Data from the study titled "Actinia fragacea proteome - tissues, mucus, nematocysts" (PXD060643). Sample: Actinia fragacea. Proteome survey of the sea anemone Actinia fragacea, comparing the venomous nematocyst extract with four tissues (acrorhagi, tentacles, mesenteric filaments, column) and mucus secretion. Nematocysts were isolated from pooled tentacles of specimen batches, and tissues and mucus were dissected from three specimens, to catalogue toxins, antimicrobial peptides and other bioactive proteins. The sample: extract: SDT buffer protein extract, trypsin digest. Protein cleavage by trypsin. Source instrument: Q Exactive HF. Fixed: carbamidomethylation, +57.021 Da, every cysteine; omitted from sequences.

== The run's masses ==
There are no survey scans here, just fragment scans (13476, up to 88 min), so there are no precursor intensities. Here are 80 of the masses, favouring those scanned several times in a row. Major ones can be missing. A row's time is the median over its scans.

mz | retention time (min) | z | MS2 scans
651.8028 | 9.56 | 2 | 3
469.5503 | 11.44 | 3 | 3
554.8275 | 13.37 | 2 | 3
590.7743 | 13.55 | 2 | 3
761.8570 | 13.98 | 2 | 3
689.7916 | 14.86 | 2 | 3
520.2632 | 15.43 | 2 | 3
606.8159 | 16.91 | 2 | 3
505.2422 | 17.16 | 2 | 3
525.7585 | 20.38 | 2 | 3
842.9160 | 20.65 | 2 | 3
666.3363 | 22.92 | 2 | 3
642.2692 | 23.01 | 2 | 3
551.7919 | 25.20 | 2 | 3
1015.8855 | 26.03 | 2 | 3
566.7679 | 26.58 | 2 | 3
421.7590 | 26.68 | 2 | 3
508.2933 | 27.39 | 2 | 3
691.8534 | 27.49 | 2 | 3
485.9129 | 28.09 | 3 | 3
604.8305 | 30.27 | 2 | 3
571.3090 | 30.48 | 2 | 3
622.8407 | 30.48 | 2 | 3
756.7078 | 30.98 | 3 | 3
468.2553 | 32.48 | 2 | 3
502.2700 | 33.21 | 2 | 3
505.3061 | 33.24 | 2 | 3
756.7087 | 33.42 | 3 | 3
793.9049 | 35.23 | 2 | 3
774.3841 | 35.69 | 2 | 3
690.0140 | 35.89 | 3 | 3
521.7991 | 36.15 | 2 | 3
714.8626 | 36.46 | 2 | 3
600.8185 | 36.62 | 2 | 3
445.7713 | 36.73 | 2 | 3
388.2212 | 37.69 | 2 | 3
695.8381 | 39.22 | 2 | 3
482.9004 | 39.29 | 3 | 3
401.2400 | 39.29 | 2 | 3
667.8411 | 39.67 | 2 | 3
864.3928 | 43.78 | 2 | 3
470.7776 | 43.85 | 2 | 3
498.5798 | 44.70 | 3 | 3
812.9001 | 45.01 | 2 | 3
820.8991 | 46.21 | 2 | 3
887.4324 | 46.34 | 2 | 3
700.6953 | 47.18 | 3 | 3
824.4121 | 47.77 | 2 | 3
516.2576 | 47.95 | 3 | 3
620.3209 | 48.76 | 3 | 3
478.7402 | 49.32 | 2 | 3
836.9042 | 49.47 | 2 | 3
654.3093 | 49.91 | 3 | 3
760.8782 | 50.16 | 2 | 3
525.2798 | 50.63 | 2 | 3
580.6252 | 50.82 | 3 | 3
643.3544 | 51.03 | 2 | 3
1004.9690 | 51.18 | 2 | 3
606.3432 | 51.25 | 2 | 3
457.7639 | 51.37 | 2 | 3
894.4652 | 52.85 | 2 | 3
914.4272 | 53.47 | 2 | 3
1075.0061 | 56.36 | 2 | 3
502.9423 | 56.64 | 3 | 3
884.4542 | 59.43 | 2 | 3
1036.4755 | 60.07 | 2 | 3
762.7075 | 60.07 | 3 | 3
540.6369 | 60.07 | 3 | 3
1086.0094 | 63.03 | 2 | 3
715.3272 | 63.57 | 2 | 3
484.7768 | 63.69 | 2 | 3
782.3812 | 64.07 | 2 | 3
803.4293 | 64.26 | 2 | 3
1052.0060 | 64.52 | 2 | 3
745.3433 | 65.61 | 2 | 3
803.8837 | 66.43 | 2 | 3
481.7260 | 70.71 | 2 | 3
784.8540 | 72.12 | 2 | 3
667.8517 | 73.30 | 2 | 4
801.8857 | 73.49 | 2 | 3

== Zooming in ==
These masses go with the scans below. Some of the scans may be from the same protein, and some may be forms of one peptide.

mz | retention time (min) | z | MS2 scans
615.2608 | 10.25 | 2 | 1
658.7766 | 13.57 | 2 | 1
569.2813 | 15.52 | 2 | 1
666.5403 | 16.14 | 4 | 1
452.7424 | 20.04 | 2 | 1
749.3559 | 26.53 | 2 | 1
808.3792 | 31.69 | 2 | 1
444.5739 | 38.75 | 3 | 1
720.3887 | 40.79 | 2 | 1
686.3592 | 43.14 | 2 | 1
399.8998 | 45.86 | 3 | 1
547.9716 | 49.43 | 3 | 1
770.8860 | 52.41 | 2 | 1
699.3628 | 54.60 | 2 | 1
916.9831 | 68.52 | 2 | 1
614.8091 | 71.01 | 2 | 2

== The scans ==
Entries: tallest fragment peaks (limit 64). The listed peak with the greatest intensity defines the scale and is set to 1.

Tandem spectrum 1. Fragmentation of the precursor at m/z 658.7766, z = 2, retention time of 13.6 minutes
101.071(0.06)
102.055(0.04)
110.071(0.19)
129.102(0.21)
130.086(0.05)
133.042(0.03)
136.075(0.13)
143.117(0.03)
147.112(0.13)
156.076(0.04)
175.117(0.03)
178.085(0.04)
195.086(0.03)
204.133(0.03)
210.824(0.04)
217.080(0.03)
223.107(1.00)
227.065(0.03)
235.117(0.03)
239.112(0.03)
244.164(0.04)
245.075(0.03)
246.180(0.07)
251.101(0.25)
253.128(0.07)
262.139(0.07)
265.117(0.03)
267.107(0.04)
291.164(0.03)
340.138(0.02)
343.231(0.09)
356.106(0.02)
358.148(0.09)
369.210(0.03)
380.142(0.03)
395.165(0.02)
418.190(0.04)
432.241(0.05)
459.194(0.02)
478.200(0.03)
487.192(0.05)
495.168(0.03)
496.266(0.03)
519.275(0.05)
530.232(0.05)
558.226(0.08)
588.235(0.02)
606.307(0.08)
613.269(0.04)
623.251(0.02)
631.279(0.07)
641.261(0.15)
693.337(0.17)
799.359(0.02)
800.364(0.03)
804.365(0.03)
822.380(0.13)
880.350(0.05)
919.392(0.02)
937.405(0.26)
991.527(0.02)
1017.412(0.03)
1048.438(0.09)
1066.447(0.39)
Peak labels:
147.112	y1
246.180	y2
432.241	y4
519.275	y5
606.307	y6
693.337	y7
822.380	y8
937.405	y9
1066.447	y10
251.101	b2
380.142	b3
495.168	b4
129.102	y1-H2O
130.086	y1-NH3
804.365	y8-H2O
919.392	y9-H2O
1048.438	y10-H2O
223.107	a2
217.080	ES internal
227.065	ED-H2O internal
245.075	ED internal
102.055	imm(E)
136.075	imm(Y)
Match: SYEDESSSGEVK
Probability correct: 99%
Source protein: Hypoxanthine phosphoribosyltransferase (LOC116301733, A0A6P8IJT1, Actinia tenebrosa)

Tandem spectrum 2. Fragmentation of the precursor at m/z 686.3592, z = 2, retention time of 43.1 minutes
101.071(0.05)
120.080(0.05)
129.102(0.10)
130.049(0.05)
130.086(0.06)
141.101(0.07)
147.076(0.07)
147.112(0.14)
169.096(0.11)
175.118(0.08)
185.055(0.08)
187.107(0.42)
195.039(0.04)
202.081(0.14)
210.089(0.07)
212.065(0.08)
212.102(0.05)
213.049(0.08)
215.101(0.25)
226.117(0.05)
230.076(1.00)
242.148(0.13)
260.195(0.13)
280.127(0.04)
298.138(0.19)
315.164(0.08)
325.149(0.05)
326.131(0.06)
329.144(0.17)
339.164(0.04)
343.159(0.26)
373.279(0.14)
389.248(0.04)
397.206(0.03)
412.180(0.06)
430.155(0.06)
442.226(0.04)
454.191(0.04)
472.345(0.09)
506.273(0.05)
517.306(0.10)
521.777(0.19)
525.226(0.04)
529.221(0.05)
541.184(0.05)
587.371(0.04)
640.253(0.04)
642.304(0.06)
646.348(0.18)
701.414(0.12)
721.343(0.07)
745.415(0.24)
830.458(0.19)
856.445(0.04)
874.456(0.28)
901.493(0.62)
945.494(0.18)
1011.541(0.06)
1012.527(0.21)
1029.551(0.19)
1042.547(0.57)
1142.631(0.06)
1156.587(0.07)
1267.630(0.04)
Peak labels:
175.118	y1
389.248	y3
517.306	y4
646.348	y5
745.415	y6
874.456	y7
945.494	y8
1042.547	y9
521.777	y9++
1156.587	y10
215.101	b2
329.144	b3
856.445	y7-H2O
187.107	a2
280.127	PAE-H2O internal
298.138	PAE internal
397.206	PAEV internal
412.180	NPAE internal
101.071	imm(Q)
Match: DVNPAEVEQTIR picked at isotope +1
Probability correct: 90%
Source protein: Dynein intermediate chain 3, ciliary-like (LOC116288714, A0A6P8HFM6, Actinia tenebrosa)

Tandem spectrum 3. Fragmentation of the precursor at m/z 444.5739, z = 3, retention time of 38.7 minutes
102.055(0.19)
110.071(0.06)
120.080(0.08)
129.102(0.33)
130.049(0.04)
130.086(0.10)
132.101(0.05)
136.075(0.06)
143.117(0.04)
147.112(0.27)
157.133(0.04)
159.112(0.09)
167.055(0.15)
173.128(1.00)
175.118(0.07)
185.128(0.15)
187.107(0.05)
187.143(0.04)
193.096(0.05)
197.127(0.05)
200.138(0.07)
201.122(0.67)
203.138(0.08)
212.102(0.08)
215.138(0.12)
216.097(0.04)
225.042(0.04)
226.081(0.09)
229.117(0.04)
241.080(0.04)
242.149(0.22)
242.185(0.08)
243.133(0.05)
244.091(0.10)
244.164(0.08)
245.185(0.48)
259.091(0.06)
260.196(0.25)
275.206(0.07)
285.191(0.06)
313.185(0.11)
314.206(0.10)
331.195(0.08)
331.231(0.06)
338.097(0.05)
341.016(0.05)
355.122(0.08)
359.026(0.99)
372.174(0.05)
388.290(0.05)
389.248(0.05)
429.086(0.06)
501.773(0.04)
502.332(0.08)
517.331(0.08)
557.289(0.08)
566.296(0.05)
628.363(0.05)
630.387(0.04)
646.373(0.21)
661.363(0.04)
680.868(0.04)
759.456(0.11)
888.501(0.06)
Peak labels:
147.112	y1
275.206	y2
388.290	y3
517.331	y4
646.373	y5
759.456	y6
888.501	y7
501.773	y8++
566.296	y9++
201.122	b2
129.102	y1-H2O
130.086	y1-NH3
628.363	y5-H2O
557.289	y9-H2O++
173.128	a2
372.174	EIE internal
102.055	imm(E)
Match: SLENEIEELKK
Probability correct: 99%
Source protein: Protein diaphanous homolog 2-like isoform X1 (LOC116294643, A0A6P8HZV1, Actinia tenebrosa)

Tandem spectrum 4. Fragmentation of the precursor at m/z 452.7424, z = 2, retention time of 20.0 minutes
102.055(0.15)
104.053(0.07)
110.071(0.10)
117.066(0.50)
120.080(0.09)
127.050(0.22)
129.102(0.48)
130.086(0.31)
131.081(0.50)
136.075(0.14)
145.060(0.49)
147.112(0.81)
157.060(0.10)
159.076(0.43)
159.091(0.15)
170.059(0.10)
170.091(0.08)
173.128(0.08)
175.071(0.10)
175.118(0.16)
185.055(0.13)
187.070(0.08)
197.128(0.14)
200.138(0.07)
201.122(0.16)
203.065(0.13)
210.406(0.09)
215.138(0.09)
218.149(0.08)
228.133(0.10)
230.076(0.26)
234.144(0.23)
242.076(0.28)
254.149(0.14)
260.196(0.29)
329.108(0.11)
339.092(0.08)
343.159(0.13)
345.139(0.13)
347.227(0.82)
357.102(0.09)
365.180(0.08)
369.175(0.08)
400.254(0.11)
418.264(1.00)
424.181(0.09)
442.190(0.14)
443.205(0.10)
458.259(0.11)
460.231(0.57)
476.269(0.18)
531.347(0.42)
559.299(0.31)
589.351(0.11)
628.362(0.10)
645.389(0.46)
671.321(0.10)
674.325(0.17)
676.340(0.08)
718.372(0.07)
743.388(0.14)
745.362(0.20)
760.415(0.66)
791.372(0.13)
Peak labels:
147.112	y1
260.196	y2
347.227	y3
418.264	y4
531.347	y5
645.389	y6
760.415	y7
145.060	b2
129.102	y1-H2O
130.086	y1-NH3
400.254	y4-H2O
201.122	y4-NH3++
628.362	y6-NH3
743.388	y7-NH3
127.050	b2-H2O
242.076	b3-H2O
357.102	b4-NH3
117.066	a2
131.081	AS-CO internal
159.076	AS internal
175.071	SD-CO internal
185.055	SD-H2O internal
200.138	NL-CO internal
203.065	SD internal
228.133	NL internal
230.076	DN internal
343.159	DNL internal
Match: GSDNLASLK
Probability correct: 99%
Source protein: Hypoxanthine phosphoribosyltransferase (LOC116301733, A0A6P8IJT1, Actinia tenebrosa)

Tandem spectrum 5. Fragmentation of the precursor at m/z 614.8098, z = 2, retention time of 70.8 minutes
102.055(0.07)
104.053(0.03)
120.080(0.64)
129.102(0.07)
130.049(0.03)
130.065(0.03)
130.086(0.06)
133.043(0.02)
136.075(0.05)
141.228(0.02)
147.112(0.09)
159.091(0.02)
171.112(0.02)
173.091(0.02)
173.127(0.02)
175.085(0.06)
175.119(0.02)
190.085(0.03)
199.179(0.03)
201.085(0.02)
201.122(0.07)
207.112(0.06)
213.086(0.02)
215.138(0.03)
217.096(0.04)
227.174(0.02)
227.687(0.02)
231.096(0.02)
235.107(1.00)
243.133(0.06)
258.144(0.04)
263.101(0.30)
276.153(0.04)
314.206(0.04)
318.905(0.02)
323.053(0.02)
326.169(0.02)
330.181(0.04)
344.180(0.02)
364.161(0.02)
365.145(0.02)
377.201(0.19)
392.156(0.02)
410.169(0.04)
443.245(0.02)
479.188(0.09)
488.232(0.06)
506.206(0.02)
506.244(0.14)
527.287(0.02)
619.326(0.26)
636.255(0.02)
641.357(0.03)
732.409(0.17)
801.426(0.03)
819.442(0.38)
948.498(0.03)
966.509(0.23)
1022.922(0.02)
Peak labels:
147.112	y1
276.153	y2
377.201	y3
506.244	y4
619.326	y5
732.409	y6
819.442	y7
966.509	y8
263.101	b2
410.169	b3
129.102	y1-H2O
130.086	y1-NH3
258.144	y2-H2O
488.232	y4-H2O
801.426	y7-H2O
948.498	y8-H2O
392.156	b3-H2O
479.188	b4-H2O
235.107	a2
173.127	SI-CO internal
199.179	II-CO internal
201.122	SI internal
213.086	ET-H2O internal
215.138	IE-CO internal
227.174	II internal
231.096	ET internal
243.133	IE internal
314.206	SII internal
326.169	IET-H2O internal
344.180	IET internal
443.245	SIIE internal
102.055	imm(E)
120.080	imm(F)
Match: DFFSIIETEK
Probability correct: 99%
Source protein: Dynein intermediate chain 3, ciliary-like (LOC116288714, A0A6P8HFM6, Actinia tenebrosa)

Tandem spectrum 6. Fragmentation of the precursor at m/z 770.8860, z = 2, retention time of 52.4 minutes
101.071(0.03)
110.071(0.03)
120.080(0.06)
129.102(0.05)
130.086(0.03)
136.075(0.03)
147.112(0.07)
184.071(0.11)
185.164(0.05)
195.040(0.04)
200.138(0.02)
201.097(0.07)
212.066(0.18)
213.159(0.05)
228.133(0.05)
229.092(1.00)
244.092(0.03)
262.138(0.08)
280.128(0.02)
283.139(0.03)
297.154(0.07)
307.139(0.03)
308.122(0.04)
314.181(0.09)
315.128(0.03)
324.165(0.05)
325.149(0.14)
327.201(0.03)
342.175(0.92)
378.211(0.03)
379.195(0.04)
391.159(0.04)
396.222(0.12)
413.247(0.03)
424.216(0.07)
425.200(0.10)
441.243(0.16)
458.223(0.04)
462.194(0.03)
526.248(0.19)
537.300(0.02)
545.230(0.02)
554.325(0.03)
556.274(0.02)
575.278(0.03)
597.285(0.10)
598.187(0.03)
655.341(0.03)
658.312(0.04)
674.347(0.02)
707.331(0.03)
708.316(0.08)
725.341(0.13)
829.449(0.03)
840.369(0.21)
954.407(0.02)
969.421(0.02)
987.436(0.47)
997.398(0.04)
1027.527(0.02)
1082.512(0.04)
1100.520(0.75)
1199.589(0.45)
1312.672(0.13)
Peak labels:
147.112	y1
262.138	y2
425.200	y3
526.248	y4
597.285	y5
725.341	y6
840.369	y7
987.436	y8
1100.520	y9
1199.589	y10
1312.672	y11
229.092	b2
342.175	b3
441.243	b4
554.325	b5
129.102	y1-H2O
130.086	y1-NH3
707.331	y6-H2O
708.316	y6-NH3
969.421	y8-H2O
1082.512	y9-H2O
212.066	b2-NH3
324.165	b3-H2O
325.149	b3-NH3
424.216	b4-NH3
537.300	b5-NH3
201.097	a2
314.181	a3
413.247	a4
185.164	LV-CO internal
200.138	NL-CO internal
213.159	LV internal
228.133	NL internal
244.092	DQ internal
315.128	DQA internal
327.201	NLV internal
391.159	FDQ internal
462.194	FDQA internal
101.071	imm(Q)
120.080	imm(F)
136.075	imm(Y)
Match: NNLVLFDQATYDK
Probability correct: 99%
Source protein: 40S ribosomal protein S25 (LOC116303144, A0A6P8INN0, Actinia tenebrosa)

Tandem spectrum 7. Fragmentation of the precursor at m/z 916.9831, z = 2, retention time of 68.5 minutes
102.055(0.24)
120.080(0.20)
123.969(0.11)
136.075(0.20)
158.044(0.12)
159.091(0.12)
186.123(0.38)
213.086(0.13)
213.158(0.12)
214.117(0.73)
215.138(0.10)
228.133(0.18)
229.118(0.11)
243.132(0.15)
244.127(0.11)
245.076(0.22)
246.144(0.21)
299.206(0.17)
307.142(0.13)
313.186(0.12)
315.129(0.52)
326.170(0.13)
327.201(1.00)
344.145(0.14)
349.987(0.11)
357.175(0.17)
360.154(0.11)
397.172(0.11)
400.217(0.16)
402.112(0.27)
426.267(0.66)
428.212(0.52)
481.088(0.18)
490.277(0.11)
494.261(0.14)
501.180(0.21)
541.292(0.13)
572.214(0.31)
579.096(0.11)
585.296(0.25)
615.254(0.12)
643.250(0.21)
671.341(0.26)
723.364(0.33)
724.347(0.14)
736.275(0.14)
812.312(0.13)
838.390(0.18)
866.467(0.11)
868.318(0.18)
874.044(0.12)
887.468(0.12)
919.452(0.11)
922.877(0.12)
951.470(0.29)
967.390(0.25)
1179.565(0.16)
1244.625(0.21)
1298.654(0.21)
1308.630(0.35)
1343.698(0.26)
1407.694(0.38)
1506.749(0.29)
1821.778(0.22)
Peak labels:
494.261	y4
723.364	y7
838.390	y8
951.470	y9
1308.630	y12
1407.694	y13
1506.749	y14
214.117	b2
327.201	b3
426.267	b4
1244.625	y12-CH4SO
1343.698	y13-CH4SO
186.123	a2
299.206	a3
344.145	VED internal
102.055	imm(E)
Match: NVLVVEDIIDTGATM[+15.9949]VK
Probability correct: 99%
Source protein: Hypoxanthine phosphoribosyltransferase (LOC116301733, A0A6P8IJT1, Actinia tenebrosa)

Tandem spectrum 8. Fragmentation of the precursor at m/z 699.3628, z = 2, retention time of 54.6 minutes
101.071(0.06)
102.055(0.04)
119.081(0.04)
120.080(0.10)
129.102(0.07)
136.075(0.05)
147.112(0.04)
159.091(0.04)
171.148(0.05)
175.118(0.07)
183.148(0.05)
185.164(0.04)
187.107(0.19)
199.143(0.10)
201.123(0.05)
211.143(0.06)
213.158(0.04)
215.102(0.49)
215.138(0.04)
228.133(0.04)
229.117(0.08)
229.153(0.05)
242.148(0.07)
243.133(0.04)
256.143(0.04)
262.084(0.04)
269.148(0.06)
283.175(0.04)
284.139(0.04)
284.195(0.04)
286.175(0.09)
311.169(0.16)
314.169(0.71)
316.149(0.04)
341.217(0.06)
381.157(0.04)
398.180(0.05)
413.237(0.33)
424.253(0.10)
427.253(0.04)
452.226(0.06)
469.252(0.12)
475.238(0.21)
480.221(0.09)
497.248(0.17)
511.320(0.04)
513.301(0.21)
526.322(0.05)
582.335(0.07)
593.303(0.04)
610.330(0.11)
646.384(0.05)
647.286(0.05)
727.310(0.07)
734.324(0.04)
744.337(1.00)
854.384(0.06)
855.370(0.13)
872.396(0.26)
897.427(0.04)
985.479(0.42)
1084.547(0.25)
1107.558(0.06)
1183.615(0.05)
Peak labels:
175.118	y1
475.238	y3
647.286	y5
744.337	y6
872.396	y7
985.479	y8
1084.547	y9
1183.615	y10
215.102	b2
314.169	b3
413.237	b4
526.322	b5
727.310	y6-NH3
854.384	y7-H2O
855.370	y7-NH3
187.107	a2
286.175	a3
171.148	VV-CO internal
185.164	VL-CO internal
199.143	VV internal
213.158	VL internal
242.148	LQ internal
341.217	VLQ internal
101.071	imm(Q)
159.091	imm(W)
Match: DVVVLQPGDWNR
Probability correct: 99%
Source protein: Coiled-coil domain-containing protein 173-like (LOC116288585, A0A6P8HF55, Actinia tenebrosa)

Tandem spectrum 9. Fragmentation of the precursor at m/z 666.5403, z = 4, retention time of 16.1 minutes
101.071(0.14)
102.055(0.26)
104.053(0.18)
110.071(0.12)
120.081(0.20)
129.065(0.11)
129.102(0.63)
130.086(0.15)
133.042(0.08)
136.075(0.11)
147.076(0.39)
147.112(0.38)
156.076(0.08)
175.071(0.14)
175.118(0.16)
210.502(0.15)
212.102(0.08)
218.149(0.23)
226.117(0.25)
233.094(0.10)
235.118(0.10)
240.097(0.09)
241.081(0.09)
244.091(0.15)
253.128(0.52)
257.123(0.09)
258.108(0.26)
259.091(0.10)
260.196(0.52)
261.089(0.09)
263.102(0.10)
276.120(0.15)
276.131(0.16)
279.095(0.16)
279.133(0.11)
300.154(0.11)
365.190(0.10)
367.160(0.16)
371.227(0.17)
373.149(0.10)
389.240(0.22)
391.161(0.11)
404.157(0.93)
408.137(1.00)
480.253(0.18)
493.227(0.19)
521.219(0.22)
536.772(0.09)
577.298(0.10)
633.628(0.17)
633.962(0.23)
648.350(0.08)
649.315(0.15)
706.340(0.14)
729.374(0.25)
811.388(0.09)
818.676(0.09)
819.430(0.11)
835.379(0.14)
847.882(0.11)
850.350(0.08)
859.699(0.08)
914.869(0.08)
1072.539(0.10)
Peak labels: nothing assigned
Match: none found

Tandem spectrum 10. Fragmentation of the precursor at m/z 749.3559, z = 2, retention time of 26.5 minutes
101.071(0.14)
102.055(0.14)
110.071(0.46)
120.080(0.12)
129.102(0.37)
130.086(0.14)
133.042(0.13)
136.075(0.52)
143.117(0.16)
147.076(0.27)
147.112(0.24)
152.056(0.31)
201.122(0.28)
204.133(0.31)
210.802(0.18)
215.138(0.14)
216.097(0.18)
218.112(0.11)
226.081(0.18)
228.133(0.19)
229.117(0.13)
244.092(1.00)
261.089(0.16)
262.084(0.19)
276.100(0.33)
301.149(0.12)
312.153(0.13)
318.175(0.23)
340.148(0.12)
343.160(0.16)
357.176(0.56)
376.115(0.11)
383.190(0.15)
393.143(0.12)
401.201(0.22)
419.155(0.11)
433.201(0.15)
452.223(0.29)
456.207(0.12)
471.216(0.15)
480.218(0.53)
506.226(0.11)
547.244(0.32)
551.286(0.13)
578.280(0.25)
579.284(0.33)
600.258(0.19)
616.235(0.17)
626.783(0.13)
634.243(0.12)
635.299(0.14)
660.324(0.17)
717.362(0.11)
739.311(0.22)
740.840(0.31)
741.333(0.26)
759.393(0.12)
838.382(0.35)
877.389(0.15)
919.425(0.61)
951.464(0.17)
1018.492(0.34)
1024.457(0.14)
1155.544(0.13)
Peak labels:
147.112	y1
204.133	y2
318.175	y3
433.201	y4
547.244	y5
660.324	y6
759.393	y7
919.425	y8
1018.492	y9
1155.544	y10
578.280	y10++
635.299	y11++
229.117	b2
343.160	b3
480.218	b4
579.284	b5
739.311	b6
838.382	b7
951.464	b8
129.102	y1-H2O
130.086	y1-NH3
301.149	y3-NH3
626.783	y11-NH3++
201.122	a2
452.223	a4
551.286	a5
740.840	precursor-NH3++
228.133	LN internal
110.071	imm(H)
133.042	imm(C(cam))
Match: DLNHVCVINDNGK
Probability correct: 99%
Source protein: Hypoxanthine phosphoribosyltransferase (LOC116301733, A0A6P8IJT1, Actinia tenebrosa)

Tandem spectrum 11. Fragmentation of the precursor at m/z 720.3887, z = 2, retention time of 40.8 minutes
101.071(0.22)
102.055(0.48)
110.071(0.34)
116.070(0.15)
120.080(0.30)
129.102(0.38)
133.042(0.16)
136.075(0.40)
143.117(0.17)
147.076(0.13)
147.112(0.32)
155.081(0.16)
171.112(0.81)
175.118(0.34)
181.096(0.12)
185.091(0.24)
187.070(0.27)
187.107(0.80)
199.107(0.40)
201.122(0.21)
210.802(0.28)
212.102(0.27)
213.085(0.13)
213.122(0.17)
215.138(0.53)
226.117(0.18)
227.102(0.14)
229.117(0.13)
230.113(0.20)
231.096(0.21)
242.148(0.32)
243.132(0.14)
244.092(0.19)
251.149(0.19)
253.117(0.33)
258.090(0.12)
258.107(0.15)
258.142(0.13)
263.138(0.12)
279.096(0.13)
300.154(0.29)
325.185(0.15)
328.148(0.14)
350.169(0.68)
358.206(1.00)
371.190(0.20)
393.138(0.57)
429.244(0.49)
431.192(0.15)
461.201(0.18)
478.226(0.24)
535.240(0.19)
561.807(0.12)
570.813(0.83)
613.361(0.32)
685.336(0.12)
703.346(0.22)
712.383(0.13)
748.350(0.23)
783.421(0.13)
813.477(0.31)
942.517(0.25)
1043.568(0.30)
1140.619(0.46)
Peak labels:
147.112	y1
358.206	y3
429.244	y4
613.361	y6
813.477	y8
942.517	y9
1043.568	y10
1140.619	y11
570.813	y11++
171.112	b2
300.154	b3
129.102	y1-H2O
561.807	y11-H2O++
143.117	a2
328.148	EPT internal
102.055	imm(E)
Match: LGEPTESLALAPNK
Probability correct: 99%
Source protein: Dynein intermediate chain 3, ciliary-like (LOC116288714, A0A6P8HFM6, Actinia tenebrosa)

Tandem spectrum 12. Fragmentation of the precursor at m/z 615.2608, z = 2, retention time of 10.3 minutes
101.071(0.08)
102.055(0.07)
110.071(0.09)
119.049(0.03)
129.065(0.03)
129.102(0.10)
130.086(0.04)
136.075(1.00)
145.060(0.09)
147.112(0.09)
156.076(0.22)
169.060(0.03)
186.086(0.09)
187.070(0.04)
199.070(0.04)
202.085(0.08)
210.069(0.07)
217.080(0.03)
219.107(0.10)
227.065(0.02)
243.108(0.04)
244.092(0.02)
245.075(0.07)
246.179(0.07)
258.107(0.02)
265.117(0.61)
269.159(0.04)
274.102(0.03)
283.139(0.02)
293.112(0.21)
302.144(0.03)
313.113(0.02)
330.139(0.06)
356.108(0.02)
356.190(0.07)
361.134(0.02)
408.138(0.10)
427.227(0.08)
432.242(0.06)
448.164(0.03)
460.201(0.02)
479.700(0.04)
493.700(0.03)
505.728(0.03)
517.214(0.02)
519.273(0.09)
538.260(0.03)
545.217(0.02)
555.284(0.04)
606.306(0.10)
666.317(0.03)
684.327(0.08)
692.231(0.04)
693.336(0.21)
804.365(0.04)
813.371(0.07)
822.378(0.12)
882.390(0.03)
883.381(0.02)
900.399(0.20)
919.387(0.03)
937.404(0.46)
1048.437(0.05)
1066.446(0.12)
Relative to scan 1, the neutral mass is about 87.03 Da lighter. Recurring here: scan 1's y2, y4, y5, y6, y7, y8, y9 and y10. Shifted by that mass: scan 1's b3 to 293.112 (b2 here), b4 to 408.138 (b3 here).
Peak labels:
147.112	y1
246.179	y2
432.242	y4
519.273	y5
606.306	y6
693.336	y7
822.378	y8
937.404	y9
1066.446	y10
293.112	b2
408.138	b3
129.102	y1-H2O
130.086	y1-NH3
804.365	y8-H2O
919.387	y9-H2O
460.201	y9-H2O++
1048.437	y10-H2O
265.117	a2
145.060	SG internal
169.060	GE-H2O internal
187.070	GE internal
199.070	ES-H2O internal
217.080	ES internal
227.065	ED-H2O internal
245.075	ED internal
274.102	SGE internal
361.134	SSGE internal
102.055	imm(E)
136.075	imm(Y)
Match: YEDESSSGEVK
Probability correct: 99%
Source protein: Hypoxanthine phosphoribosyltransferase (LOC116301733, A0A6P8IJT1, Actinia tenebrosa)

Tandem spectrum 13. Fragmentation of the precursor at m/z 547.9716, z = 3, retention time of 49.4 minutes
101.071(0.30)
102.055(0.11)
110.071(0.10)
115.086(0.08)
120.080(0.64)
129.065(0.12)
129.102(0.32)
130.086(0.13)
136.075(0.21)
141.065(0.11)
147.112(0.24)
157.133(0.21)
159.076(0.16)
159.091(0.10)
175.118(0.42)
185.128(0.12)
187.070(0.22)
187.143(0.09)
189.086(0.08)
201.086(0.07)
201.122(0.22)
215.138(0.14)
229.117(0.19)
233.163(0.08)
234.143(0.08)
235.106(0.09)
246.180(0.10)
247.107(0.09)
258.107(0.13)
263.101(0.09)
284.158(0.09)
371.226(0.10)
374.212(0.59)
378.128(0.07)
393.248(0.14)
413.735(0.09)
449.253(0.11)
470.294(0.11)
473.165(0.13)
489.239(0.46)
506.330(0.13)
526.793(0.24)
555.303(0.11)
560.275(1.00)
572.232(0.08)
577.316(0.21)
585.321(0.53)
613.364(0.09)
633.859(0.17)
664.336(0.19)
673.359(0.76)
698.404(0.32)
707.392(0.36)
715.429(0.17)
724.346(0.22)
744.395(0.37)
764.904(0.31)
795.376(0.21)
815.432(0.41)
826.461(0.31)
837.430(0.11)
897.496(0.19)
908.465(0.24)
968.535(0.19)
Peak labels:
175.118	y1
613.364	y5
526.793	y9++
577.316	y10++
633.859	y11++
707.392	y12++
764.904	y13++
229.117	b2
744.395	b7
201.122	a2
102.055	imm(E)
120.080	imm(F)
Match: IDFLTPGREPEVIR
Probability correct: 99%
Source protein: Gelsolin, cytoplasmic-like (LOC116290617, A0A6P8HEW3, Actinia tenebrosa)

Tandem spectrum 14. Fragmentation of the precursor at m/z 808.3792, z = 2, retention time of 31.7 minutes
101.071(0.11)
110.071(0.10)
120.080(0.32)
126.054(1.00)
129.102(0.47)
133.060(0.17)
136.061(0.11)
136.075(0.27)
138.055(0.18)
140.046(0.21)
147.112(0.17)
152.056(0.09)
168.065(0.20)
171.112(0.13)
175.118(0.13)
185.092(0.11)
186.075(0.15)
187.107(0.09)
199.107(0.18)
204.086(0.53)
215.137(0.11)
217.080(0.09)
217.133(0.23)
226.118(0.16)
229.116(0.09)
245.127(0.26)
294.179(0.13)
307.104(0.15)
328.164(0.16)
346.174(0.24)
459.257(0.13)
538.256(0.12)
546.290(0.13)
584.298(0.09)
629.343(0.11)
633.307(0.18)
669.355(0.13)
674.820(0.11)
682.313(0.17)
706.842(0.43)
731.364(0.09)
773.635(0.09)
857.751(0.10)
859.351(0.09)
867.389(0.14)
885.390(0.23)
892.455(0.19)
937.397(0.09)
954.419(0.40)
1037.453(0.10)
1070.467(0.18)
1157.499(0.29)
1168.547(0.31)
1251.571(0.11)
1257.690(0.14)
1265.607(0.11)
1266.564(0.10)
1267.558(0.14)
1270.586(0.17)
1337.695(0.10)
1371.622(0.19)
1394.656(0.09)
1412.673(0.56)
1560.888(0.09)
Peak labels: nothing assigned
Match: unidentified

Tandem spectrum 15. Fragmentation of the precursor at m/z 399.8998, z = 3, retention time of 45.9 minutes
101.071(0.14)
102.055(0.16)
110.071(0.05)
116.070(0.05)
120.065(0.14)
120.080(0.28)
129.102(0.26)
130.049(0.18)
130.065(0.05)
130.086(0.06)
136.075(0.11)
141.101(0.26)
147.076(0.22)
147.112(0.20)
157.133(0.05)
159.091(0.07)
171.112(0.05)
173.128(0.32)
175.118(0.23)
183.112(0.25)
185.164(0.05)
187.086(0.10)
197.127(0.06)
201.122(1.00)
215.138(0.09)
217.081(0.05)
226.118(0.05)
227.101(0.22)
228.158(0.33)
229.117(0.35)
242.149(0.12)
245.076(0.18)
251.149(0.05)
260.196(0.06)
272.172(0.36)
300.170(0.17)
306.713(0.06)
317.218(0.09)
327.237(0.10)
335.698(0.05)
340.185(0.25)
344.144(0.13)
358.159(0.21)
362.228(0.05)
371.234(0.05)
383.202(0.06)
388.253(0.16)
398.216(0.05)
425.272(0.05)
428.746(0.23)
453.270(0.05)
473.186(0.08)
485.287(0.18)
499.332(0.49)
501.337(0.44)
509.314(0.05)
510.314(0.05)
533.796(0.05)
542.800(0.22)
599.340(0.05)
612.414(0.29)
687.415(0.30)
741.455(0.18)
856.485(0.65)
Peak labels:
175.118	y1
272.172	y2
499.332	y4
612.414	y5
306.713	y5++
741.455	y6
371.234	y6++
856.485	y7
428.746	y7++
485.287	y8++
542.800	y9++
229.117	b2
362.228	y6-H2O++
533.796	y9-H2O++
201.122	a2
599.340	precursor++
217.081	DE-CO internal
245.076	DE internal
344.144	DID internal
358.159	IDE internal
473.186	DIDE internal
102.055	imm(E)
Match: LDIDELVKPR
Probability correct: 99%
Source protein: Adenylate kinase 9-like (LOC116308064, A0A6P8JCG9, Actinia tenebrosa)

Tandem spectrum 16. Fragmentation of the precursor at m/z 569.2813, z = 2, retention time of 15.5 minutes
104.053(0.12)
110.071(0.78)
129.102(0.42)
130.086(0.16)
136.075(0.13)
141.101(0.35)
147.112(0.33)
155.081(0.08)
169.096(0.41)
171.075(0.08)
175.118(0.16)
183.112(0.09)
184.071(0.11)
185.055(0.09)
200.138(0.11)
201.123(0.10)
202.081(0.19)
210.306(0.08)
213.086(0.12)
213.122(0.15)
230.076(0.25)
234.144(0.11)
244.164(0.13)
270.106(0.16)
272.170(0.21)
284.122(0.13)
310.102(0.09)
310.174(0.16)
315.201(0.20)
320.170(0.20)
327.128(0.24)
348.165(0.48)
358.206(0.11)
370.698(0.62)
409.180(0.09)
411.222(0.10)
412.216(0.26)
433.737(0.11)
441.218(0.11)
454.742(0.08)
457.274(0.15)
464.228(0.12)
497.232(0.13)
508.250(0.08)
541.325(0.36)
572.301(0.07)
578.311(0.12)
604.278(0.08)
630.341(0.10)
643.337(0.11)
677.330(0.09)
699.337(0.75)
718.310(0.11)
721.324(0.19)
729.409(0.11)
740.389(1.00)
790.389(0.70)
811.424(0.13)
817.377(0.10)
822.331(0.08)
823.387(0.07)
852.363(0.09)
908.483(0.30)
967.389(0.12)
Peak labels:
147.112	y1
244.164	y2
358.206	y3
457.274	y4
572.301	y5
643.337	y6
740.389	y7
370.698	y7++
811.424	y8
908.483	y9
454.742	y9++
230.076	b2
327.128	b3
129.102	y1-H2O
130.086	y1-NH3
310.102	b3-NH3
202.081	a2
284.122	DPA internal
497.232	PADVN internal
Match: NDPAPADVNPK
Probability correct: 99%
Source protein: Fibrous sheath CABYR-binding protein-like (LOC116288939, A0A6P8H841, Actinia tenebrosa)
Probably co-isolated: GDVHVSVEPAK (2+, m/z 569.30): y3 315.201, b4 409.180, b5 508.250, y6 630.341, y7 729.409, b8 823.387

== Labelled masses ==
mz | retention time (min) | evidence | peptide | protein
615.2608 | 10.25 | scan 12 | YEDESSSGEVK | Hypoxanthine phosphoribosyltransferase (A0A6P8IJT1)
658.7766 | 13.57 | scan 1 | SYEDESSSGEVK | Hypoxanthine phosphoribosyltransferase (A0A6P8IJT1)
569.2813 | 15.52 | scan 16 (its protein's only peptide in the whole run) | NDPAPADVNPK | Fibrous sheath CABYR-binding protein-like (A0A6P8H841) (rests on one peptide)
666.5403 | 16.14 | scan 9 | unknown | -
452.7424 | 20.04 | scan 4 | GSDNLASLK | Hypoxanthine phosphoribosyltransferase (A0A6P8IJT1)
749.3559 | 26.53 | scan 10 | DLNHVCVINDNGK | Hypoxanthine phosphoribosyltransferase (A0A6P8IJT1)
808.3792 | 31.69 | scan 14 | unknown | -
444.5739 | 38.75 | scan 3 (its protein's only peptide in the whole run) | SLENEIEELKK | Protein diaphanous homolog 2-like isoform X1 (A0A6P8HZV1) (rests on one peptide)
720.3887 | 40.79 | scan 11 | LGEPTESLALAPNK | Dynein intermediate chain 3, ciliary-like (A0A6P8HFM6)
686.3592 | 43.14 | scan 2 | DVNPAEVEQTIR picked at isotope +1 | Dynein intermediate chain 3, ciliary-like (A0A6P8HFM6)
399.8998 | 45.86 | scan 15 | LDIDELVKPR | Adenylate kinase 9-like (A0A6P8JCG9)
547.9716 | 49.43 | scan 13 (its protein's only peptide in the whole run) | IDFLTPGREPEVIR | Gelsolin, cytoplasmic-like (A0A6P8HEW3) (rests on one peptide)
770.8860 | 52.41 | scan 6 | NNLVLFDQATYDK | 40S ribosomal protein S25 (A0A6P8INN0)
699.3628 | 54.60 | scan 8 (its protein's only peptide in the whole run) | DVVVLQPGDWNR | Coiled-coil domain-containing protein 173-like (A0A6P8HF55) (rests on one peptide)
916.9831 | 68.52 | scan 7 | NVLVVEDIIDTGATM[+15.9949]VK | Hypoxanthine phosphoribosyltransferase (A0A6P8IJT1)
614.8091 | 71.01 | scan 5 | DFFSIIETEK | Dynein intermediate chain 3, ciliary-like (A0A6P8HFM6)

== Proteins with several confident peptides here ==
- Scans 1, 4, 7, 10 and 12: 5 peptides of Hypoxanthine phosphoribosyltransferase (LOC116301733, A0A6P8IJT1, Actinia tenebrosa). These scans cover residues 104-115, 118-126, 129-145 and 201-213 of its 220 residues.
- Scans 2, 5 and 11: 3 peptides of Dynein intermediate chain 3, ciliary-like (LOC116288714, A0A6P8HFM6, Actinia tenebrosa). These scans cover residues 84-95, 296-309 and 547-556 of its 582 residues.